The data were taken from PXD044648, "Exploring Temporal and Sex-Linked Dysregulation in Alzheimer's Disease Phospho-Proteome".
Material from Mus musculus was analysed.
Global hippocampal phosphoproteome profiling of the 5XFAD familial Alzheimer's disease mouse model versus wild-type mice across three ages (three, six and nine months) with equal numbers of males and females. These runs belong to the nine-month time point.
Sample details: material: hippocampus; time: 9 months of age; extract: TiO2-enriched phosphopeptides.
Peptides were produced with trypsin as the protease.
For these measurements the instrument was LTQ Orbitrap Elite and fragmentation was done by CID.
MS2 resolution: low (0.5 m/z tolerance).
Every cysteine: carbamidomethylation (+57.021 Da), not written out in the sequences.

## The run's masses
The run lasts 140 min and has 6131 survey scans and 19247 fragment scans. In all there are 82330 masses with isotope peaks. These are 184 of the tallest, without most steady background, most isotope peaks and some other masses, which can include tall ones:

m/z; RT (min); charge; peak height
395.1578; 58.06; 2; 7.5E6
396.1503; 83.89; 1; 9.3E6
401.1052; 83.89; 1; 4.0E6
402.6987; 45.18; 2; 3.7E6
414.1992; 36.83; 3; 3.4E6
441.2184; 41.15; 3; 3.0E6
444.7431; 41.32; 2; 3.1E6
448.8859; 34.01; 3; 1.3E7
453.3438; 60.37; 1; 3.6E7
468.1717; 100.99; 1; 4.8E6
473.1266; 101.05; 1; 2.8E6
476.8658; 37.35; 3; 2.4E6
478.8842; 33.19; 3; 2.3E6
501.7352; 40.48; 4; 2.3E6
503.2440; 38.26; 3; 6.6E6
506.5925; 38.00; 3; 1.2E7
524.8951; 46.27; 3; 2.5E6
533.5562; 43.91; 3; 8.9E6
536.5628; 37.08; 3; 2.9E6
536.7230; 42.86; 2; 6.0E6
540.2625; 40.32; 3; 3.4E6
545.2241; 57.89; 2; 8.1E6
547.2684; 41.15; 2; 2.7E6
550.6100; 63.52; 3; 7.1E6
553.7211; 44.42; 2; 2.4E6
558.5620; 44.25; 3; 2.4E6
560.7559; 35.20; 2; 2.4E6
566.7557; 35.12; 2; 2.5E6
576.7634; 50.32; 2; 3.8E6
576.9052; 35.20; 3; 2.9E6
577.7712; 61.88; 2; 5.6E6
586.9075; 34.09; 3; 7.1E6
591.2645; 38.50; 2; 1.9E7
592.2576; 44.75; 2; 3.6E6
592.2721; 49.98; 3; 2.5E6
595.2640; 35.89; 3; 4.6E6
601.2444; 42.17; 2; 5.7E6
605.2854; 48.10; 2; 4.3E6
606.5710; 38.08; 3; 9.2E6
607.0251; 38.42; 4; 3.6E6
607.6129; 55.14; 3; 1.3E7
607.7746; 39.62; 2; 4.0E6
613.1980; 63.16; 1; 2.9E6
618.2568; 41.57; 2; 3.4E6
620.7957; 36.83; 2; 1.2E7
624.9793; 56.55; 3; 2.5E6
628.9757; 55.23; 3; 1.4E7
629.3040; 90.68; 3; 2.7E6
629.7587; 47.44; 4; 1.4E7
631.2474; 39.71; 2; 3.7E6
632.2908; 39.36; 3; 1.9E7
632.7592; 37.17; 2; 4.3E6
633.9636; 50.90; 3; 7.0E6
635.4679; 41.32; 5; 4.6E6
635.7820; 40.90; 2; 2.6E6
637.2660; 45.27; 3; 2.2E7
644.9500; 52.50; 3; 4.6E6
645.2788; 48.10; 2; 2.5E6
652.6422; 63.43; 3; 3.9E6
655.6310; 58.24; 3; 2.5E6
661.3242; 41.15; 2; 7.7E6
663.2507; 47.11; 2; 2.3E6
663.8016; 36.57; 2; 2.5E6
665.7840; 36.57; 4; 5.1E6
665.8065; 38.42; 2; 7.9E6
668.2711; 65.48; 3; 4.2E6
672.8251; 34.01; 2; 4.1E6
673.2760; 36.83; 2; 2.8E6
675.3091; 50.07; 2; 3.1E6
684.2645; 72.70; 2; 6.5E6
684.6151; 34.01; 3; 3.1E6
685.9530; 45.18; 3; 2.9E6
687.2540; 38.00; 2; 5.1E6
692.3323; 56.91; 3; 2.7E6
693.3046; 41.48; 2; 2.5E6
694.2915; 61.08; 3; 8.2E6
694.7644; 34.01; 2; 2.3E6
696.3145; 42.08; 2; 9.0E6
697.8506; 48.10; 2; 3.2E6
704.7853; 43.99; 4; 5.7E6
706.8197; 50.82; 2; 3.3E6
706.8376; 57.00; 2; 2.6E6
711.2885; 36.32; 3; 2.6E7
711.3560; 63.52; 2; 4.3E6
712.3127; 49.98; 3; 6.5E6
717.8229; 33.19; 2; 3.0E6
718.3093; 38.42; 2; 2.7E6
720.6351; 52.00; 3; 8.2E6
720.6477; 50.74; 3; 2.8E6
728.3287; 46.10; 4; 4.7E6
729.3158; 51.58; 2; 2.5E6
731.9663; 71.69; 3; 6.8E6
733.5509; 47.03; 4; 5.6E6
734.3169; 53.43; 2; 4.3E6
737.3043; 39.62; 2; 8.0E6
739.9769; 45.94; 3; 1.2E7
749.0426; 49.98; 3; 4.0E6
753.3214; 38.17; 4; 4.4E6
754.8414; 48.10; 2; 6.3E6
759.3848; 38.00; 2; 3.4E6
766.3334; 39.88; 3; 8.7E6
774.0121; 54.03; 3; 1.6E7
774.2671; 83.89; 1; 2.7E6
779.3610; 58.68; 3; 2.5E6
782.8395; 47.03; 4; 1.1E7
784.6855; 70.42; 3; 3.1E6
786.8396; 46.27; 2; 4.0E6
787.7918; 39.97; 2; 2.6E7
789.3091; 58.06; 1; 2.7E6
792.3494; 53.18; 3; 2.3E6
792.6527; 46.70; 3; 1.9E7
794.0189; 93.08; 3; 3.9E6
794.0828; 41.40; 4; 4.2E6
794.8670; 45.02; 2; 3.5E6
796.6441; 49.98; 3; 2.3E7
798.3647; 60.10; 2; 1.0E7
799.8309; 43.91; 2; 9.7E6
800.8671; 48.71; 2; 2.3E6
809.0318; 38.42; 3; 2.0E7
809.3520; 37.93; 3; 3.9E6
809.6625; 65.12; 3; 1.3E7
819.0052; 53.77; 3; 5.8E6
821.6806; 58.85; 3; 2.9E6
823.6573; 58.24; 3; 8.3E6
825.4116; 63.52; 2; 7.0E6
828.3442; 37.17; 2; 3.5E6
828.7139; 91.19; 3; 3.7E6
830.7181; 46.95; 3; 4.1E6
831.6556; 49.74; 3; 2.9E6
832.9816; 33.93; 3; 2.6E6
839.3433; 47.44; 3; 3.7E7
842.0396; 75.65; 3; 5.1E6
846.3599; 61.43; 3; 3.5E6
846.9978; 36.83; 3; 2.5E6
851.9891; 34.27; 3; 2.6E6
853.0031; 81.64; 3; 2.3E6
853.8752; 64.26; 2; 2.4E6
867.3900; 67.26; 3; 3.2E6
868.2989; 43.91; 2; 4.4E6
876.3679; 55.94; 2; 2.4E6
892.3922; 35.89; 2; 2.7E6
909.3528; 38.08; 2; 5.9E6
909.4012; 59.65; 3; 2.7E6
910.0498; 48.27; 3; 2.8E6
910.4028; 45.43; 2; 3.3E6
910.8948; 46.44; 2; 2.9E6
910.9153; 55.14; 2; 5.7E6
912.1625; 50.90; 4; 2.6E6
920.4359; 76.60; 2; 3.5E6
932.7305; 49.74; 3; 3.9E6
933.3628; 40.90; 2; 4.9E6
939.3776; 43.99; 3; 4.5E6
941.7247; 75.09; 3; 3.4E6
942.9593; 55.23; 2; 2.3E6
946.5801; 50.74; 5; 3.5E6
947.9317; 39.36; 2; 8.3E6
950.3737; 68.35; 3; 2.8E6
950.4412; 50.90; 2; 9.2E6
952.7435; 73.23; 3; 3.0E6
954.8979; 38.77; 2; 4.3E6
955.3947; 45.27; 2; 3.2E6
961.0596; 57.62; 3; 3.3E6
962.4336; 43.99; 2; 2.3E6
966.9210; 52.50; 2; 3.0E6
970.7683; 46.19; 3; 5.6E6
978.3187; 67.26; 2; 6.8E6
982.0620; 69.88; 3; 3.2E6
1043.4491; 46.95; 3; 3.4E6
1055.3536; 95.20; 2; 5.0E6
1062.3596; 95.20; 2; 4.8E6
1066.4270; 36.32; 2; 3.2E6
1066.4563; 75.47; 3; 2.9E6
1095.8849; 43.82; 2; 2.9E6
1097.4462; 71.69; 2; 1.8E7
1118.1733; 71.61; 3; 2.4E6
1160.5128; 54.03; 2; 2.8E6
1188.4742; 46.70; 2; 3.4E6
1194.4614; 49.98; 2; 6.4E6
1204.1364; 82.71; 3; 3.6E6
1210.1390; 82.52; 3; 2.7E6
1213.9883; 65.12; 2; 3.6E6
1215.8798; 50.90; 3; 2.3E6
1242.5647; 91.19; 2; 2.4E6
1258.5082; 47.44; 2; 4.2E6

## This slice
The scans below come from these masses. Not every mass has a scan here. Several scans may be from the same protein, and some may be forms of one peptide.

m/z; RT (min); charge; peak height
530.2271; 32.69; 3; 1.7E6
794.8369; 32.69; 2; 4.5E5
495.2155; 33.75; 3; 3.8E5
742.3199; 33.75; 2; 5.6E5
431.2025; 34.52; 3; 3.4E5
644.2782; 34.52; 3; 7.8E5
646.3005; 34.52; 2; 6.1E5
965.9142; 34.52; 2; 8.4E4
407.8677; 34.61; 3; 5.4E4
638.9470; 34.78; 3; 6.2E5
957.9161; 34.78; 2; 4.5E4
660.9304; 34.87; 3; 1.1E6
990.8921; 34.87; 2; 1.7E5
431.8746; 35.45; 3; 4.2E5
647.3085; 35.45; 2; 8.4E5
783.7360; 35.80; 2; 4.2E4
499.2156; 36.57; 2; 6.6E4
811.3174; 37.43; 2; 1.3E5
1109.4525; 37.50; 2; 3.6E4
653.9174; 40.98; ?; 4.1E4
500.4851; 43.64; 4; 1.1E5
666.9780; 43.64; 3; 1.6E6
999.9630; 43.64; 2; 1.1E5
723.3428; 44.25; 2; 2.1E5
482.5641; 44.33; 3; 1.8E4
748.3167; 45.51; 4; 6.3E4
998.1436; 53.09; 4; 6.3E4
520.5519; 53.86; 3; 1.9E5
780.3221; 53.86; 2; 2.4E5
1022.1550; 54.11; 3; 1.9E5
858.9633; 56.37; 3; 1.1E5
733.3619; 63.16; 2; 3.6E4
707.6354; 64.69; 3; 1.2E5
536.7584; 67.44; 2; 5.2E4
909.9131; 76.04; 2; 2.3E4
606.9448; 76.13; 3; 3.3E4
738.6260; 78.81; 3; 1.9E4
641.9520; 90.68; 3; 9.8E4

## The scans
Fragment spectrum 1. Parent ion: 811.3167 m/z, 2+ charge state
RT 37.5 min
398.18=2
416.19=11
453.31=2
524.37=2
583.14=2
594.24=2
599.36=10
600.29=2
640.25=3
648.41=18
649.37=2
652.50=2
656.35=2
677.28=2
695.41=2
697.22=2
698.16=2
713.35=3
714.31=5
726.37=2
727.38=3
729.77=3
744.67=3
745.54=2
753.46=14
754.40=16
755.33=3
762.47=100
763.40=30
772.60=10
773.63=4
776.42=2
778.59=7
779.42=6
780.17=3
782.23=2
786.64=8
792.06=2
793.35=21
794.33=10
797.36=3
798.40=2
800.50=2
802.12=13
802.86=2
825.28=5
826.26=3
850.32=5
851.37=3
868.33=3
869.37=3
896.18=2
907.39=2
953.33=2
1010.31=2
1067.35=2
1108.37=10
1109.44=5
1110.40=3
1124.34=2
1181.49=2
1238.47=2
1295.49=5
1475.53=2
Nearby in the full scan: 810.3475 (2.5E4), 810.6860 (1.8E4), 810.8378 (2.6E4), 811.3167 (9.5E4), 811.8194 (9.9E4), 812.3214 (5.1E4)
Proposed peptide: YYGGGGGGGAAGGGS[Phospho]PGDK
Estimated confidence: very high, 99%
Source protein: Brain-enriched guanylate kinase-associated protein (Begain, Q68EF6)
Annotation: 416.19: y4; 640.25: y6; 697.22: y7; 754.40: y8; 825.28: y9; 1010.31: y12; 1067.35: y13; 1124.34: y14; 1295.49: y17; 648.41: y17^2; 729.77: y18^2; 797.36: b10; 868.33: b11; 1475.53: b18; 656.35: y8-H3PO4; 727.38: y9-H3PO4; 798.40: y10-H3PO4; 850.32: b11-H2O; 1108.37: b15-H3PO4; 599.36: y7-H3PO4 or y17-H3PO4^2; 762.47: p-H3PO4^2; 802.12: p-H2O^2; 755.33: y8 isotope; 826.26: y9 isotope; 851.37: b11-H2O isotope; 1109.44: b15-H3PO4 isotope

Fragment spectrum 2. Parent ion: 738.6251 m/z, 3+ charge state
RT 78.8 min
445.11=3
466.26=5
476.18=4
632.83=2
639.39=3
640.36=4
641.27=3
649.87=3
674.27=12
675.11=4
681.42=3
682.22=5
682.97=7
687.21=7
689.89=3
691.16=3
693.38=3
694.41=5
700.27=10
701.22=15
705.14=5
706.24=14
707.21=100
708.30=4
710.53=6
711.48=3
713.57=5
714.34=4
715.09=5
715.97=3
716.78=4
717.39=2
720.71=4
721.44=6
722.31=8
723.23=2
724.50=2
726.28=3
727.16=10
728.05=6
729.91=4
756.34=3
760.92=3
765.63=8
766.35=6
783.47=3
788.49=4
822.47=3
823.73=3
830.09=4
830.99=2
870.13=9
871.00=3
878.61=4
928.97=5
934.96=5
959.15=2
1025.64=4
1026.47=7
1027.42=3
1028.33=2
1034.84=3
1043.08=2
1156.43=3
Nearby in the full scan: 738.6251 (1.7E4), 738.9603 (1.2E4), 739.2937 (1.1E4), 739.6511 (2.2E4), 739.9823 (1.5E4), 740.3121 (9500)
Proposed peptide: no confident match

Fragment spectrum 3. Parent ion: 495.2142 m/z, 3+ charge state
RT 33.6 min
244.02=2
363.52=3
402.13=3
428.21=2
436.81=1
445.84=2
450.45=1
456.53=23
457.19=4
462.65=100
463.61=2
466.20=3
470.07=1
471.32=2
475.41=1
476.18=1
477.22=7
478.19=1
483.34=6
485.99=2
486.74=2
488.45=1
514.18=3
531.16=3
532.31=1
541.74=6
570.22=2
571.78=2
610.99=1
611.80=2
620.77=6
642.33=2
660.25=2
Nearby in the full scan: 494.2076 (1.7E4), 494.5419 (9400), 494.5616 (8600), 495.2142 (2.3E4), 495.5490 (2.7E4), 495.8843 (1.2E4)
Proposed peptide: KAEGAGT[Phospho]EEEGTPK
Estimated confidence: very high, 99%
Source protein: Brain acid soluble protein 1 (Basp1, Q91XV3)
Annotation: 244.02: y2; 402.13: y4; 531.16: y5; 457.19: b5; 541.74: b10^2; 642.33: y6-H2O; 363.52: b8-H3PO4^2; 428.21: b9-H3PO4^2; 462.65: p-H3PO4^3; 532.31: y5 isotope

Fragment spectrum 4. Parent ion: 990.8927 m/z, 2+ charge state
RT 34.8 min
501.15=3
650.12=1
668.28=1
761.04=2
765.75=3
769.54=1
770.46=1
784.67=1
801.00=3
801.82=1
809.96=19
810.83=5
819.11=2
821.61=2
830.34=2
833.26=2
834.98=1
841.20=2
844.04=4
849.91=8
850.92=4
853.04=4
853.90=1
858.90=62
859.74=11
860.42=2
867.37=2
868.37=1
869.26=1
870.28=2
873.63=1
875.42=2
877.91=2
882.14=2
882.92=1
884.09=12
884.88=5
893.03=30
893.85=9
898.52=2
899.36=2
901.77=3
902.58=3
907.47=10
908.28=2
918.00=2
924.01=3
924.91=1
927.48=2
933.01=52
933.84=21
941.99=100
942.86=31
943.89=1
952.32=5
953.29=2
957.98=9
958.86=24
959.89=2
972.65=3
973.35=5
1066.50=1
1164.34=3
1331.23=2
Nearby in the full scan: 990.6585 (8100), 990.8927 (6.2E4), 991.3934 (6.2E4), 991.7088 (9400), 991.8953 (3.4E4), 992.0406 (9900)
Proposed peptide: S[Phospho]PGEAKS[Phospho]PGEAKS[Phospho]PAEAK
Estimated confidence: high, 95%
Source protein: Neurofilament heavy polypeptide (Nefh, P19246)
Annotation: 1164.34: y11; 765.75: y14^2; 830.34: y15^2; 858.90: y16^2; 907.47: y17^2; 1066.50: y11-H3PO4; 809.96: y16-H3PO4^2; 849.91: y16-H2O^2; 941.99: p-H3PO4^2

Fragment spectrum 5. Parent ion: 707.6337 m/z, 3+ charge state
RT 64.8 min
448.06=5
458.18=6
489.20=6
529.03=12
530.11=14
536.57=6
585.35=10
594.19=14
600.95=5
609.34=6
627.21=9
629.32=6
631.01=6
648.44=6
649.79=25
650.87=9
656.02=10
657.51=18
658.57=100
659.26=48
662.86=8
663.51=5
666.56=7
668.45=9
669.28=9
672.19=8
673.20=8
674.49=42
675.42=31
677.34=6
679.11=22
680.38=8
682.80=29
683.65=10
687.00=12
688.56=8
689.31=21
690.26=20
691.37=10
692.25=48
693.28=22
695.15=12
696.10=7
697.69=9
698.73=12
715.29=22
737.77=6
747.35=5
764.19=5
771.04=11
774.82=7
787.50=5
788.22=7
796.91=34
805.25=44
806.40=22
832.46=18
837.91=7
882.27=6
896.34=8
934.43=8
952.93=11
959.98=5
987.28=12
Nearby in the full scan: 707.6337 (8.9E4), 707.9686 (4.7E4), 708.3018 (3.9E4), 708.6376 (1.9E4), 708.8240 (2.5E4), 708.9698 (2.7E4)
Proposed peptide: SELQAYIEQCQDS[Phospho]PTSGK
Estimated confidence: high, 95%
Source protein: Mucolipin-1 (Mcoln1, Q99J21)
Annotation: 489.20: y5; 656.02: y6; 771.04: y7; 530.11: y9^2; 594.19: y10^2; 658.57: y11^2; 715.29: y12^2; 796.91: y13^2; 832.46: y14^2; 896.34: y15^2; 952.93: y16^2; 458.18: b4; 529.03: b5; 692.25: b6; 805.25: b7; 934.43: b8; 673.20: y7-H3PO4; 674.49: p-H3PO4^3; 693.28: b6 isotope; 806.40: b7 isotope

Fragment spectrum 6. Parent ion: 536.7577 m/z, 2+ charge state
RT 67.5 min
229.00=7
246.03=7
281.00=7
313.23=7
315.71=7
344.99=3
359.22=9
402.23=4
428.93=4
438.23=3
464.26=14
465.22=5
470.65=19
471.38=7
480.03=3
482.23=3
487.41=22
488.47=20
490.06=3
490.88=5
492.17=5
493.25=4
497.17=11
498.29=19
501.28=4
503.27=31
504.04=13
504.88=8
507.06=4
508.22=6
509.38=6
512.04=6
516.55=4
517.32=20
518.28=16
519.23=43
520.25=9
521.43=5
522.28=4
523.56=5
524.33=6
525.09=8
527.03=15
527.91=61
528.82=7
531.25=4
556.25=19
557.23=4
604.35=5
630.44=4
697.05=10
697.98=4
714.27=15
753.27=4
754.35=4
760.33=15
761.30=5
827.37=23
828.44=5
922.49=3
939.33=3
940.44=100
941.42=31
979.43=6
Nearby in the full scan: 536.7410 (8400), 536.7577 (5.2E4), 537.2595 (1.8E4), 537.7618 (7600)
Proposed peptide: AQLY[Phospho]GTLLN
Estimated confidence: very high, 99%
Source protein: Brain-enriched guanylate kinase-associated protein (Begain, Q68EF6)
Annotation: 359.22: y3; 517.32: y5; 760.33: y6; 313.23: b3; 556.25: b4; 714.27: b6; 827.37: b7; 940.44: b8; 922.49: b8-H2O; 527.91: p-H2O^2; 557.23: b4 isotope; 761.30: y6 isotope; 828.44: b7 isotope; 941.42: b8 isotope

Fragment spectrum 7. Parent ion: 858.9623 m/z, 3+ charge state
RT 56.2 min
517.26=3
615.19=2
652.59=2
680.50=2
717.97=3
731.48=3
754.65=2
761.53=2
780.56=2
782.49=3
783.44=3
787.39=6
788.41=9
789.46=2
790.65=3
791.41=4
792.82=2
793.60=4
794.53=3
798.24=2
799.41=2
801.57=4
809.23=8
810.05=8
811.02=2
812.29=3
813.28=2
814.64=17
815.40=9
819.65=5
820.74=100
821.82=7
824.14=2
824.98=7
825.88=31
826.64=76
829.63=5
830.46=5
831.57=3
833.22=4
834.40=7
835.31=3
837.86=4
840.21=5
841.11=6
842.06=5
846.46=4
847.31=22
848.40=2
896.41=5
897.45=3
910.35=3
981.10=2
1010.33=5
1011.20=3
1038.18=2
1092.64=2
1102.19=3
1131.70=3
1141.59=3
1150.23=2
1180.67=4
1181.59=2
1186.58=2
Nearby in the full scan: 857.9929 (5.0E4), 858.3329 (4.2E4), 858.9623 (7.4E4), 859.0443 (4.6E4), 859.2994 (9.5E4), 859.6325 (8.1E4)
Proposed peptide: QS[Phospho]PDEFCHSDFEDASQGS[Phospho]DTR
Estimated confidence: low, 60%
Lower-ranked matches: QS[Phospho]PDEFCHSDFEDASQGSDT[Phospho]R, very low, 20%
The peaks do not settle the modification site.
Source protein: BTB/POZ domain-containing protein KCTD16 (Kctd16, Q5DTY9), if the peptide is right
Annotation (first sequence): 615.19: y5; 896.41: y15^2; 517.26: y5-H3PO4; 847.31: y15-H3PO4^2; 731.48: b12-H3PO4^2; 826.64: p-H3PO4^3

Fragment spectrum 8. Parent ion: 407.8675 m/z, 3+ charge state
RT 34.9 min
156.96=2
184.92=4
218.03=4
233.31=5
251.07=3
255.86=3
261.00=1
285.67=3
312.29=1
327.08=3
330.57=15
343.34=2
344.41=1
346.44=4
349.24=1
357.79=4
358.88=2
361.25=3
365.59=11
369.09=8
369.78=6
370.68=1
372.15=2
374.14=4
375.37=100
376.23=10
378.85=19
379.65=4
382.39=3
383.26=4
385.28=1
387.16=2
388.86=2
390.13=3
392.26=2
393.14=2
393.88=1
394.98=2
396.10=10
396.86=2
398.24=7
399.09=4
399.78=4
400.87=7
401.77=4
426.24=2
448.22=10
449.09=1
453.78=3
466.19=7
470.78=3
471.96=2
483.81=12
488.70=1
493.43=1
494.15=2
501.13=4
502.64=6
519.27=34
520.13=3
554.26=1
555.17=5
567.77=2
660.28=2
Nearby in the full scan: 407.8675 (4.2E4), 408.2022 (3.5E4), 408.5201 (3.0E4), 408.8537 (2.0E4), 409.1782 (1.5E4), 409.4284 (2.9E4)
Proposed peptide: SPAAVKS[Phospho]PGEAK
Estimated confidence: very high, 99%
Source protein: Neurofilament heavy polypeptide (Nefh, P19246)
Annotation: 218.03: y2; 501.13: y5; 448.22: y8^2; 483.81: y9^2; 519.27: y10^2; 378.85: y11^3; 327.08: b4; 426.24: b5; 453.78: b10-H3PO4^2; 375.37: p-H3PO4^3

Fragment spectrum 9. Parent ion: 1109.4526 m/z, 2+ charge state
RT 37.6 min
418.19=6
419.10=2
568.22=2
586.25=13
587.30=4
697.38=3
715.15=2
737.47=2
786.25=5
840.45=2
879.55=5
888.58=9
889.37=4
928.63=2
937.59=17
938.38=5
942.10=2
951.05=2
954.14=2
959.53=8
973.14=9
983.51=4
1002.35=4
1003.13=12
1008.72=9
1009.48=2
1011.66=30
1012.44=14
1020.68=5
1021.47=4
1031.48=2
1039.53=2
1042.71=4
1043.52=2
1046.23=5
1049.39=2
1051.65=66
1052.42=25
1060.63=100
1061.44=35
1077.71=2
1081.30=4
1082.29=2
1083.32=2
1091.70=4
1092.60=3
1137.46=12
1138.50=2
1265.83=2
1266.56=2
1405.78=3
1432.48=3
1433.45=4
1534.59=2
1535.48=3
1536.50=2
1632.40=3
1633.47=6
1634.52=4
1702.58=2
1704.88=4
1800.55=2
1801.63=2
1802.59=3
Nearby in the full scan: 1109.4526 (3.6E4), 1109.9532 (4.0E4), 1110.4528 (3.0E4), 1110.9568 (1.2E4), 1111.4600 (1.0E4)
Proposed peptide: SDAAPAASDS[Phospho]KPSS[Phospho]AEPAPSSK
Estimated confidence: very low, 30%
Lower-ranked matches: SDAAPAAS[Phospho]DSKPSS[Phospho]AEPAPSSK, very low, 25%; SDAAPAASDS[Phospho]KPS[Phospho]SAEPAPSSK, very low, 25%; SDAAPAAS[Phospho]DSKPS[Phospho]SAEPAPSSK, very low, 15%
The peaks do not settle the modification site.
Source protein: Brain acid soluble protein 1 (Basp1, Q91XV3)
Annotation (first sequence): 418.19: y4; 586.25: y6; 715.15: y7; 1137.46: y11; 937.59: y18^2; 973.14: y19^2; 1008.72: y20^2; 1081.30: b11; 1632.40: b16; 1800.55: b18; 568.22: y6-H2O; 697.38: y7-H2O; 1039.53: y11-H3PO4; 1536.50: y15-H3PO4; 959.53: y20-H3PO4^2; 983.51: b11-H3PO4; 1534.59: b16-H3PO4; 1702.58: b18-H3PO4; 888.58: y18-H3PO4^2 or y17^2; 1060.63: p-H3PO4^2; 419.10: y4 isotope; 587.30: y6 isotope; 1082.29: b11 isotope; 1138.50: y11 isotope; 1801.63: b18 isotope

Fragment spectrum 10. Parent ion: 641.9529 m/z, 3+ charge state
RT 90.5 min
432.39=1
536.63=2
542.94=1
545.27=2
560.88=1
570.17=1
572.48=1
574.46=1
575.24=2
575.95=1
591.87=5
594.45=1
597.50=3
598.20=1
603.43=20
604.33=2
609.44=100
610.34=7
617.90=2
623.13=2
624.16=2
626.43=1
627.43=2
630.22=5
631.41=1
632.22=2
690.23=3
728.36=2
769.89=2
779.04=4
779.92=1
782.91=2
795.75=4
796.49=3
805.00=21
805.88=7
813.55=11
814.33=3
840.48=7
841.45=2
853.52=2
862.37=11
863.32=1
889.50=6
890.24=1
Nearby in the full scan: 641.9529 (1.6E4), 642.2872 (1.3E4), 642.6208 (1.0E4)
Proposed peptide: unassigned

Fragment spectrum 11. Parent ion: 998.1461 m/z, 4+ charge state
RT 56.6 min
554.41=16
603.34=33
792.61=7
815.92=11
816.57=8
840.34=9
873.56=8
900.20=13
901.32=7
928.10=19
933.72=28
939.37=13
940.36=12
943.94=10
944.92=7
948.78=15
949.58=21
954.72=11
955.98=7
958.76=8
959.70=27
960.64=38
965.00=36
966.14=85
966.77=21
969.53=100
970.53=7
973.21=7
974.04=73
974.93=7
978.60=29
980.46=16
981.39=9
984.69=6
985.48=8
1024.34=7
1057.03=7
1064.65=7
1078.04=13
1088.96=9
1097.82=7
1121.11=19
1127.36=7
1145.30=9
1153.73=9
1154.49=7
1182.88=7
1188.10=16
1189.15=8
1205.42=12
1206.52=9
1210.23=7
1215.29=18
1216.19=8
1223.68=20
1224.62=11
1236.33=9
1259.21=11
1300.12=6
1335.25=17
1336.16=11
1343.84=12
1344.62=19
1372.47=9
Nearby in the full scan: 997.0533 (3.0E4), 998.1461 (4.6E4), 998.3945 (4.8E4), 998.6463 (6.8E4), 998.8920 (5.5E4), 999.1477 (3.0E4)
Proposed peptide: EAQGQEGEEAEEGEEKEEEEGAAATS[Phospho]PPAEEAAS[Phospho]PEK
Estimated confidence: high, 85%
Lower-ranked matches: EAQGQEGEEAEEGEEKEEEEGAAAT[Phospho]SPPAEEAAS[Phospho]PEK, very low, 5%
The peaks do not settle the modification site.
Source protein: Neurofilament heavy polypeptide (Nefh, P19246)
Annotation (first sequence): 1205.42: y11; 603.34: y11^2; 1372.47: y12; 1344.62: b13; 1188.10: b22^2; 1223.68: b23^2; 1057.03: y20-H2O^2; 1210.23: y23-H3PO4^2; 1259.21: y23^2 or b24^2; 974.04: p-H3PO4^4; 1206.52: y11 isotope

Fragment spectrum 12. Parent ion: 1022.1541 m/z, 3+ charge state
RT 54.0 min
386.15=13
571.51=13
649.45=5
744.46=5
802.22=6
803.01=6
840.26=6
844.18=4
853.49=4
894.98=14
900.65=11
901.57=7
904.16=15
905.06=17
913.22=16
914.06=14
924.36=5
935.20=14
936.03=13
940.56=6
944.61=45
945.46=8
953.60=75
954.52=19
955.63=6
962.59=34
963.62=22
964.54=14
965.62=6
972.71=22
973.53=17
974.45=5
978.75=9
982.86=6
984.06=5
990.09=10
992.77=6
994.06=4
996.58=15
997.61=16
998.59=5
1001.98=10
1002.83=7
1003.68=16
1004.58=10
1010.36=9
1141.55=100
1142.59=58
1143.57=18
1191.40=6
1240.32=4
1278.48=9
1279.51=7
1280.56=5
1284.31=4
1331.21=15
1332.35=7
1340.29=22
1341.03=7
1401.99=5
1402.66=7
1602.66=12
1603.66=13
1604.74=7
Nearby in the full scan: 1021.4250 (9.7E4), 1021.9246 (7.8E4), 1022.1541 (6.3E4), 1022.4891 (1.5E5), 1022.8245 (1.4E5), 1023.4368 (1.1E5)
Proposed peptide: SAT[Phospho]PATDGRATPATEESTVPATQSSALPAAK
Estimated confidence: low, 40%
Lower-ranked matches: S[Phospho]ATPATDGRATPATEESTVPATQSSALPAAK, very low, 25%; SATPATDGRAT[Phospho]PATEESTVPATQSSALPAAK, very low, 15%; SATPAT[Phospho]DGRATPATEESTVPATQSSALPAAK, very low, 5%
The peaks do not settle the modification site.
Source protein: CaM kinase-like vesicle-associated protein (Camkv, Q3UHL1)
Annotation (first sequence): 386.15: y4; 744.46: y8; 1141.55: y12; 571.51: y12^2; 844.18: y17^2; 978.75: y20^2; 913.22: b18^2; 962.59: b19^2; 1340.29: b27^2; 904.16: b18-H2O^2; 953.60: b19-H2O^2; 1001.98: b20-H2O^2; 997.61: b21-H3PO4^2; 1331.21: b27-H2O^2

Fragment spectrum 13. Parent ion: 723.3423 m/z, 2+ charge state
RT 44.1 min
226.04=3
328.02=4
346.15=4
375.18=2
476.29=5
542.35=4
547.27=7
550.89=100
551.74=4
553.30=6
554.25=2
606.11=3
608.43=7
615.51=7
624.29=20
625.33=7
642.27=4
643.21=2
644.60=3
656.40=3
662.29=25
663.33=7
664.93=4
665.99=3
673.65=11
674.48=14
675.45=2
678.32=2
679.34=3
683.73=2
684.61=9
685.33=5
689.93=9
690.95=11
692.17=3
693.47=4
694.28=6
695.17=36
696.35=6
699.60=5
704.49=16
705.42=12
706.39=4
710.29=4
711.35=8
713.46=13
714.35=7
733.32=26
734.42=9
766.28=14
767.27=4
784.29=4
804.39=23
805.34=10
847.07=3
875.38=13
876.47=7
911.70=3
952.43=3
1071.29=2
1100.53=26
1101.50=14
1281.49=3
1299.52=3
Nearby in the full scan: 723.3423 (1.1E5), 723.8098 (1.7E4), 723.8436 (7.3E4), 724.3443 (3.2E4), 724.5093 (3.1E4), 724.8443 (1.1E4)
Proposed peptide: ESEPQAAADATEVK
Estimated confidence: very high, 99%
Source protein: Brain acid soluble protein 1 (Basp1, Q91XV3)
Annotation: 375.18: y3; 476.29: y4; 547.27: y5; 662.29: y6; 733.32: y7; 804.39: y8; 875.38: y9; 1100.53: y11; 550.89: y11^2; 346.15: b3; 642.27: b6; 713.46: b7; 784.29: b8; 1071.29: b11; 328.02: b3-H2O; 553.30: b5-H2O; 624.29: b6-H2O; 695.17: b7-H2O; 766.28: b8-H2O; 952.43: b10-H2O; 1281.49: b13-H2O; 685.33: a7; 663.33: y6 isotope; 734.42: y7 isotope; 805.34: y8 isotope; 876.47: y9 isotope; 1101.50: y11 isotope

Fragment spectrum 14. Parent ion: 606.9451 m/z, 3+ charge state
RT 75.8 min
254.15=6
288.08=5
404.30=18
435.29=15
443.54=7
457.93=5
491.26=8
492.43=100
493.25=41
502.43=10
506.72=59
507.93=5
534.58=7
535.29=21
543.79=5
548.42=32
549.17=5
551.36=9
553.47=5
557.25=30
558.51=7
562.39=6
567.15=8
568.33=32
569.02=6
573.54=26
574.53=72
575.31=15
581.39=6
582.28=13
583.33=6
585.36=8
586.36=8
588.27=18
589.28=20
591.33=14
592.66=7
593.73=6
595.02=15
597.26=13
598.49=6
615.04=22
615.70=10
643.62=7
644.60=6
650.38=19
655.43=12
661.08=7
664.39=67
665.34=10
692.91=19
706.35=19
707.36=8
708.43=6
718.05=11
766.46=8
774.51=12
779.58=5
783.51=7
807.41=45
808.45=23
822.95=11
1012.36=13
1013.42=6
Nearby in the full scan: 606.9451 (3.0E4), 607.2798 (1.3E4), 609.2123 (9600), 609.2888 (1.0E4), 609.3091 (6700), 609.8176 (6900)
Proposed peptide: RPS[Phospho]VDT[Phospho]PVTDVGFLR
Estimated confidence: very high, 99%
Source protein: Brain-enriched guanylate kinase-associated protein (Begain, Q68EF6)
Annotation: 288.08: y2; 435.29: y3; 492.43: y4; 591.33: y5; 706.35: y6; 807.41: y7; 404.30: y7^2; 502.43: y9^2; 650.38: y11^2; 254.15: b2; 1012.36: b8; 506.72: b8^2; 557.25: b9^2; 664.39: b11^2; 692.91: b12^2; 766.46: b13^2; 543.79: y10-H3PO4^2; 457.93: b8-H3PO4^2; 548.42: b9-H2O^2; 655.43: b11-H2O^2; 643.62: b12-H3PO4^2; 615.04: b10^2 or b11-H3PO4^2; 822.95: b14^2 or y14-H2O^2; 574.53: p-H3PO4^3; 493.25: y4 isotope; 707.36: y6 isotope; 808.45: y7 isotope; 1013.42: b8 isotope

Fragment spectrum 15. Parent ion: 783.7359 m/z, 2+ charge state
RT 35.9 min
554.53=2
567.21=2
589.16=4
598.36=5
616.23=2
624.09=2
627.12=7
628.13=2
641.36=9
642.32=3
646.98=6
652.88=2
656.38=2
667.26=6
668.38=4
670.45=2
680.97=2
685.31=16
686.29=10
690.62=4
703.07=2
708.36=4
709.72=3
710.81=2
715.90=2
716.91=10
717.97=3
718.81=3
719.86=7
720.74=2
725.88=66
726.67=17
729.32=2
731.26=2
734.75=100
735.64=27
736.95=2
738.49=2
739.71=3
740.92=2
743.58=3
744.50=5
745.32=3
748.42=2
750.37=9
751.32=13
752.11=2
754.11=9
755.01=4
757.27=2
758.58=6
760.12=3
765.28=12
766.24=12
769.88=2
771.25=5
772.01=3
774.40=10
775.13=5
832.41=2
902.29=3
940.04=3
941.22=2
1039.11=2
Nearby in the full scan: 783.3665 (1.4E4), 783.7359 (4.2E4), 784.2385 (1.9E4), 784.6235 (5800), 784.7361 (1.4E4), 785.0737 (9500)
Proposed peptide: WSSS[Phospho]HCDCCCK
Estimated confidence: low, 60%
Lower-ranked matches: WSS[Phospho]SHCDCCCK, very low, 35%
The peaks do not settle the modification site.
Source protein: BTB/POZ domain-containing protein KCTD16 (Kctd16, Q5DTY9)
Annotation (first sequence): 627.12: y4; 902.29: y6; 567.21: b5-H3PO4; 734.75: p-H3PO4^2; 628.13: y4 isotope

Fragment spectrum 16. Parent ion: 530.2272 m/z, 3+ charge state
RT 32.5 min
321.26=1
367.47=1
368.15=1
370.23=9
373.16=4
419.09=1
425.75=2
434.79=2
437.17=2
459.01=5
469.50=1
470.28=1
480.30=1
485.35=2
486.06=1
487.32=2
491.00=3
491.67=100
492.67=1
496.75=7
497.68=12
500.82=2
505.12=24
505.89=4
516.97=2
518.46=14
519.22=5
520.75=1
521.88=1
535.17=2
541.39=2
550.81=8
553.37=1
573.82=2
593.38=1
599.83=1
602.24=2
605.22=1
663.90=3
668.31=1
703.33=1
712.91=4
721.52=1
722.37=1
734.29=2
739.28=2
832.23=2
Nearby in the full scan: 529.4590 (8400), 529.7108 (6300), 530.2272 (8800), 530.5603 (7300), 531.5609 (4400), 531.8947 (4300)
Proposed peptide: EGAKS[Phospho]PAEAKS[Phospho]PEK
Estimated confidence: very high, 99%
Source protein: Neurofilament heavy polypeptide (Nefh, P19246)
Annotation: 373.16: y3; 370.23: y6^2; 518.46: y9^2; 602.24: y10^2; 832.23: b8-H2O; 712.91: b13-H2O^2; 497.68: p-H3PO4^3

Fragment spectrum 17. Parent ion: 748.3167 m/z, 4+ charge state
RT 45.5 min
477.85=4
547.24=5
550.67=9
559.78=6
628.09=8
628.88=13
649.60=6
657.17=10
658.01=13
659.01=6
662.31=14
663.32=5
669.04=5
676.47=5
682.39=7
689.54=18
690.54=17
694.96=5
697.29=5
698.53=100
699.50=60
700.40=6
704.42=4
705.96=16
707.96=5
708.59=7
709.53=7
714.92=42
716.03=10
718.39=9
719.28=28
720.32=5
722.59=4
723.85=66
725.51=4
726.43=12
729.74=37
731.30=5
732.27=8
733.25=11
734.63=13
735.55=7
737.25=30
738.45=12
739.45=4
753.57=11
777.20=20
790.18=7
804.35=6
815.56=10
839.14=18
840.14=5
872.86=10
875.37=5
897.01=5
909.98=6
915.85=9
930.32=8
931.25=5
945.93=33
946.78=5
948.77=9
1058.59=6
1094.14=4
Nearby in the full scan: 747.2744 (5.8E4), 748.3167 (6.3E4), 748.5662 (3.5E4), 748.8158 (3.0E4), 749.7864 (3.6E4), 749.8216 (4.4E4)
Compared with scan 13, the neutral mass is about 1544.57 Da heavier. Shared peaks include scan 13's y5, y6, y7, y8 and y9.
Proposed peptide: KAEGAGT[Phospho]EEEGT[Phospho]PKESEPQAAADATEVK
Estimated confidence: low, 50%
Lower-ranked matches: KAEGAGTEEEGT[Phospho]PKES[Phospho]EPQAAADATEVK, very low, 25%; KAEGAGT[Phospho]EEEGTPKES[Phospho]EPQAAADATEVK, very low, 15%
The peaks do not settle the modification site.
Source protein: Brain acid soluble protein 1 (Basp1, Q91XV3)
Annotation (first sequence): 547.24: y5; 662.31: y6; 733.25: y7; 804.35: y8; 875.37: y9; 945.93: b17^2; 1058.59: b19^2; 1094.14: b20^2; 729.74: b20^3; 753.57: b21^3; 777.20: b22^3; 815.56: b23^3; 839.14: b24^3; 915.85: b26^3; 726.43: b8-H3PO4; 897.01: b17-H3PO4^2; 723.85: p-H3PO4^4; 663.32: y6 isotope

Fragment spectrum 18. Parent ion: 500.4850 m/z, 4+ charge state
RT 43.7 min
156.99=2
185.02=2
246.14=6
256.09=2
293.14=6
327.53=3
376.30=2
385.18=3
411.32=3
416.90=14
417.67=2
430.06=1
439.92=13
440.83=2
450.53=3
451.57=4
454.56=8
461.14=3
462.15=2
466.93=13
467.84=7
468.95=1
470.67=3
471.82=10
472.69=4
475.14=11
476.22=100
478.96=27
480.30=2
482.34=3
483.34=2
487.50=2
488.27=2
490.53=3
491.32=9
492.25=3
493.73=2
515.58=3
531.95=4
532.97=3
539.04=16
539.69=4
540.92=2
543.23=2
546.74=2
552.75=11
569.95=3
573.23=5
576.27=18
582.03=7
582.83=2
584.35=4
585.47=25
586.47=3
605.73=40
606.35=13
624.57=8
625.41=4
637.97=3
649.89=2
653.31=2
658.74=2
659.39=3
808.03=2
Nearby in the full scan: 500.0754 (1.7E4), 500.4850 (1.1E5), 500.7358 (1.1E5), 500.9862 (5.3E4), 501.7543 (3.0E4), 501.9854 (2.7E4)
Proposed peptide: SPAEAKS[Phospho]PAEAKS[Phospho]PIEVK
Estimated confidence: very high, 99%
Source protein: Neurofilament heavy polypeptide (Nefh, P19246)
Annotation: 246.14: y2; 539.04: y14^3; 605.73: y16^3; 185.02: b2; 256.09: b3; 385.18: b4; 584.35: b6; 624.57: b12^2; 653.31: b7-H3PO4; 658.74: b13-H3PO4^2; 552.75: b16-H3PO4^3; 416.90: b12^3 or y11^3; 439.92: b13-H3PO4^3 or y12-H3PO4^3; 585.47: y5 or b16^3; 476.22: p-H3PO4^4

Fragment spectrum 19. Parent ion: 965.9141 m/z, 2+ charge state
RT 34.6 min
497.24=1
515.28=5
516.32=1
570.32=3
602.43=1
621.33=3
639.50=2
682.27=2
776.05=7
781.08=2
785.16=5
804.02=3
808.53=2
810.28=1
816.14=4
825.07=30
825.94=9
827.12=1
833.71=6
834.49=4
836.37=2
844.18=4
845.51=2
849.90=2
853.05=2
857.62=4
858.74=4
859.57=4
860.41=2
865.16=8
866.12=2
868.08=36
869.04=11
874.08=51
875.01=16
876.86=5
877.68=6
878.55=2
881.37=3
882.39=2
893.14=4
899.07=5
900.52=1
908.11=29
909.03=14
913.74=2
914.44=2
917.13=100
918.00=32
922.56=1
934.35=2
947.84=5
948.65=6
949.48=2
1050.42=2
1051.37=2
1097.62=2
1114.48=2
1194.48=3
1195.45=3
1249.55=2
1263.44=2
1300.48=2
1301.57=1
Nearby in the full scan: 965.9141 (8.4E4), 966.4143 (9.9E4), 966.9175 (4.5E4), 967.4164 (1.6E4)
Proposed peptide: SPGEAKS[Phospho]PSEAKS[Phospho]PAEAK
Estimated confidence: high, 95%
Source protein: Neurofilament heavy polypeptide (Nefh, P19246)
Annotation: 515.28: y5; 682.27: y6; 881.37: y8; 1097.62: y10; 1194.48: y11; 781.08: y14^2; 874.08: y16^2; 570.32: b6; 1249.55: b12; 1263.44: y12-H3PO4; 825.07: y16-H3PO4^2; 865.16: y16-H2O^2; 639.50: b7-H3PO4; 917.13: p-H3PO4^2; 516.32: y5 isotope; 1195.45: y11 isotope

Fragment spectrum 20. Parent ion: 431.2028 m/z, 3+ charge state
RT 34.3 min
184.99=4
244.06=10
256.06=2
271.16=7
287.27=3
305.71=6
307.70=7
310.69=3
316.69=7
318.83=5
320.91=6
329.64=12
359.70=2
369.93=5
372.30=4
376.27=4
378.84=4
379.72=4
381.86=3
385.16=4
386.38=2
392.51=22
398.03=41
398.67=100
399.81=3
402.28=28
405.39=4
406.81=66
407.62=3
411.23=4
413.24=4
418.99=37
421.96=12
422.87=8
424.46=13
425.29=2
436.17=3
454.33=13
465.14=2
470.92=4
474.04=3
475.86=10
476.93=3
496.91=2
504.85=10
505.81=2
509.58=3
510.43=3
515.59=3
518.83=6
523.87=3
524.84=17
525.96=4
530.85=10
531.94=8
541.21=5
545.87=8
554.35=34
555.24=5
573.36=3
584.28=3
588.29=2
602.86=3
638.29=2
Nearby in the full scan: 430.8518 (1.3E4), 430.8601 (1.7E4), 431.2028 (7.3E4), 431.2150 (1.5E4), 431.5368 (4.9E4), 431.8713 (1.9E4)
Proposed peptide: SPAEAKS[Phospho]PAEPK
Estimated confidence: very high, 99%
Source protein: Neurofilament heavy polypeptide (Nefh, P19246)
Annotation: 244.06: y2; 541.21: y5; 418.99: y7^2; 454.33: y8^2; 554.35: y10^2; 402.28: y11^3; 256.06: b3; 385.16: b4; 584.28: b6; 524.84: b10^2; 411.23: b9-H3PO4^2; 475.86: b10-H3PO4^2; 398.67: p-H3PO4^3

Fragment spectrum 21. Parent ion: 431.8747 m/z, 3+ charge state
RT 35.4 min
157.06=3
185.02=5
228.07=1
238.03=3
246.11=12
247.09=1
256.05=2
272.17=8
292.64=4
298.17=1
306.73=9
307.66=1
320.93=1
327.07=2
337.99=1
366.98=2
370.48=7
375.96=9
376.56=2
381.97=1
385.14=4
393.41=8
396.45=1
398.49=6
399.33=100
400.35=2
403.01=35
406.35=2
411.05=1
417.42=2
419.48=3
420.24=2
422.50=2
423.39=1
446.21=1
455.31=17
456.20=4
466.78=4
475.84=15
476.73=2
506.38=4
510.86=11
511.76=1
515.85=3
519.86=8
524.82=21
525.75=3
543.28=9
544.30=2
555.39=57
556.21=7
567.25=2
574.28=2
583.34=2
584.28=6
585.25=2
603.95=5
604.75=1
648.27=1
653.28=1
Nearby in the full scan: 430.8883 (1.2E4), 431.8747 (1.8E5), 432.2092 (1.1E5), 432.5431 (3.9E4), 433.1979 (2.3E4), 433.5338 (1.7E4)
Proposed peptide: SPAEAKS[Phospho]PAEVK
Estimated confidence: very high, 99%
Source protein: Neurofilament heavy polypeptide (Nefh, P19246)
Annotation: 246.11: y2; 543.28: y5; 272.17: y5^2; 455.31: y8^2; 519.86: y9^2; 555.39: y10^2; 603.95: y11^2; 403.01: y11^3; 185.02: b2; 256.05: b3; 385.14: b4; 584.28: b6; 292.64: b6^2; 524.82: b10^2; 306.73: y6-H3PO4^2; 406.35: y8-H3PO4^2; 510.86: y9-H2O^2; 506.38: y10-H3PO4^2; 653.28: b7-H3PO4; 475.84: b10-H3PO4^2; 157.06: a2; 375.96: b8-H3PO4^2 or b7^2; 399.33: p-H3PO4^3; 544.30: y5 isotope; 585.25: b6 isotope

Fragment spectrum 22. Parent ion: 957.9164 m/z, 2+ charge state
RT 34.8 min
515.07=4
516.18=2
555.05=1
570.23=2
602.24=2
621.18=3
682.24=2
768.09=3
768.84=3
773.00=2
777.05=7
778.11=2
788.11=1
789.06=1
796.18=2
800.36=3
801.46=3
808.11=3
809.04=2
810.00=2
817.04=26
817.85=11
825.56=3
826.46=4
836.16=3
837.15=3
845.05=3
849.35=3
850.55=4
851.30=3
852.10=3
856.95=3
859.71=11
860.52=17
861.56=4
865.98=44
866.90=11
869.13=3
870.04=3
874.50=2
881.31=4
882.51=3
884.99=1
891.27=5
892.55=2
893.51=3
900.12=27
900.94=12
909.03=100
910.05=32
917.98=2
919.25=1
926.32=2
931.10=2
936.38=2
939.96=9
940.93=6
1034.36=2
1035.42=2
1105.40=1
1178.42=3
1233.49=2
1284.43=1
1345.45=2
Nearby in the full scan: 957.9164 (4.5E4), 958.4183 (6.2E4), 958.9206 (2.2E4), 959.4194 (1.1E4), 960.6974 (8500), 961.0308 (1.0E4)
Proposed peptide: SPGEAKS[Phospho]PAEAKS[Phospho]PAEAK
Estimated confidence: high, 95%
Source protein: Neurofilament heavy polypeptide (Nefh, P19246)
Annotation: 881.31: y8; 1178.42: y11; 865.98: y16^2; 1034.36: b10; 817.04: y16-H3PO4^2; 936.38: b10-H3PO4; 800.36: b16-H3PO4^2; 909.03: p-H3PO4^2; 882.51: y8 isotope; 1035.42: b10 isotope

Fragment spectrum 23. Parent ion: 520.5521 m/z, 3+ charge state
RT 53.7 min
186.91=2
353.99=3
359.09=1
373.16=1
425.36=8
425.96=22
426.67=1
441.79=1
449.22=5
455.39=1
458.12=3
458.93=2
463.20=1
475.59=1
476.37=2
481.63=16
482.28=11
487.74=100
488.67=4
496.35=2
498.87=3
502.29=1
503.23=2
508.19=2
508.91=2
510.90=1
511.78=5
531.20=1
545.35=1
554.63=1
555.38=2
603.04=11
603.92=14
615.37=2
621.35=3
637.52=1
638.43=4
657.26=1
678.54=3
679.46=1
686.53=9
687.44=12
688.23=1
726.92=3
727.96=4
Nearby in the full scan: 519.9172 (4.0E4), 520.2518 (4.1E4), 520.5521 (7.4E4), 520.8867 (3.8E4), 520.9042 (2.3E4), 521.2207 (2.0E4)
Proposed peptide: DAS[Phospho]PINRWS[Phospho]PTR
Estimated confidence: very high, 99%
Source protein: Serine/threonine-protein kinase PRP4 homolog (Prp4k, Q61136)
Annotation: 498.87: y7^2; 603.92: y9^2; 687.44: y10^2; 482.28: y11^3; 353.99: b3; 638.43: y10-H3PO4^2; 425.96: y10-H3PO4^3; 487.74: p-H3PO4^3

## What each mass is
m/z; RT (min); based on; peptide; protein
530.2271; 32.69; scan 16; EGAKS[Phospho]PAEAKS[Phospho]PEK; Nefh
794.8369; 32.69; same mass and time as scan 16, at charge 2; EGAKS[Phospho]PAEAKS[Phospho]PEK; Nefh
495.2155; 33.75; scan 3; KAEGAGT[Phospho]EEEGTPK; Basp1
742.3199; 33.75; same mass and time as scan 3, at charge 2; KAEGAGT[Phospho]EEEGTPK; Basp1
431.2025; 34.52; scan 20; SPAEAKS[Phospho]PAEPK; Nefh
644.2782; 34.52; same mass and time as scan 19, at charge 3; SPGEAKS[Phospho]PSEAKS[Phospho]PAEAK; Nefh
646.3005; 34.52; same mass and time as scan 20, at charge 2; SPAEAKS[Phospho]PAEPK; Nefh
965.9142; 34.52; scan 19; SPGEAKS[Phospho]PSEAKS[Phospho]PAEAK; Nefh
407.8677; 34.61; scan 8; SPAAVKS[Phospho]PGEAK; Nefh
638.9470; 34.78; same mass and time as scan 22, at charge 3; SPGEAKS[Phospho]PAEAKS[Phospho]PAEAK; Nefh
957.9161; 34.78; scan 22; SPGEAKS[Phospho]PAEAKS[Phospho]PAEAK; Nefh
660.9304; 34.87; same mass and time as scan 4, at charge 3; S[Phospho]PGEAKS[Phospho]PGEAKS[Phospho]PAEAK; Nefh
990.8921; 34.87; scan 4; S[Phospho]PGEAKS[Phospho]PGEAKS[Phospho]PAEAK; Nefh
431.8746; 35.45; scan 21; SPAEAKS[Phospho]PAEVK; Nefh
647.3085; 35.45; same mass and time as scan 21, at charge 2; SPAEAKS[Phospho]PAEVK; Nefh
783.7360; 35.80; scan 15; WSSS[Phospho]HCDCCCK (site uncertain); Kctd16
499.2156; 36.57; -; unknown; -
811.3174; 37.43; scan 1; YYGGGGGGGAAGGGS[Phospho]PGDK; Begain
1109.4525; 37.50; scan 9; SDAAPAASDS[Phospho]KPSS[Phospho]AEPAPSSK (site uncertain); Basp1
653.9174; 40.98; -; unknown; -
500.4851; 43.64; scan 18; SPAEAKS[Phospho]PAEAKS[Phospho]PIEVK; Nefh
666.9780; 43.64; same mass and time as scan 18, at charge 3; SPAEAKS[Phospho]PAEAKS[Phospho]PIEVK; Nefh
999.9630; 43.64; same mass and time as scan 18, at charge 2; SPAEAKS[Phospho]PAEAKS[Phospho]PIEVK; Nefh
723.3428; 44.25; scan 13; ESEPQAAADATEVK; Basp1
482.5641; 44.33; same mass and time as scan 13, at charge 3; ESEPQAAADATEVK; Basp1
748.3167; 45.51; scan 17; KAEGAGT[Phospho]EEEGT[Phospho]PKESEPQAAADATEVK (site uncertain); Basp1
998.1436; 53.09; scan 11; EAQGQEGEEAEEGEEKEEEEGAAATS[Phospho]PPAEEAAS[Phospho]PEK (site uncertain); Nefh
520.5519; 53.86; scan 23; DAS[Phospho]PINRWS[Phospho]PTR; Prp4k
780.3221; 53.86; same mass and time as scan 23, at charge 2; DAS[Phospho]PINRWS[Phospho]PTR; Prp4k
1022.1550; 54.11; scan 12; SAT[Phospho]PATDGRATPATEESTVPATQSSALPAAK (site uncertain); Camkv
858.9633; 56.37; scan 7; QS[Phospho]PDEFCHSDFEDASQGS[Phospho]DTR (uncertain); Kctd16, if the peptide is right
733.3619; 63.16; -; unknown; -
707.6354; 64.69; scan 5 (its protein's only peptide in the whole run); SELQAYIEQCQDS[Phospho]PTSGK; Mcoln1 (rests on one peptide)
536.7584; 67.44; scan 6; AQLY[Phospho]GTLLN; Begain
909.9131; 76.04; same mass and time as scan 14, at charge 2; RPS[Phospho]VDT[Phospho]PVTDVGFLR; Begain
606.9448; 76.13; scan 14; RPS[Phospho]VDT[Phospho]PVTDVGFLR; Begain
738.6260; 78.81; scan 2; unknown; -
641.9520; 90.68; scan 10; unknown; -

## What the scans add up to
- Scans 1, 6 and 14: 3 peptides of Brain-enriched guanylate kinase-associated protein (Begain, Q68EF6). These scans cover residues 244-258, 449-467 and 592-600 of its 600 residues.
- Scans 3, 9, 13 and 17: 4 peptides of Brain acid soluble protein 1 (Basp1, Q91XV3). These scans cover residues 25-52 and 160-181 of its 226 residues.
- Scans 4, 8, 11, 16, 18, 19, 20, 21 and 22: 9 peptides of Neurofilament heavy polypeptide (Nefh, P19246). These scans cover residues 475-511, 523-540, 571-582, 589-606, 667-678, 733-768 and 779-792 of its 1090 residues.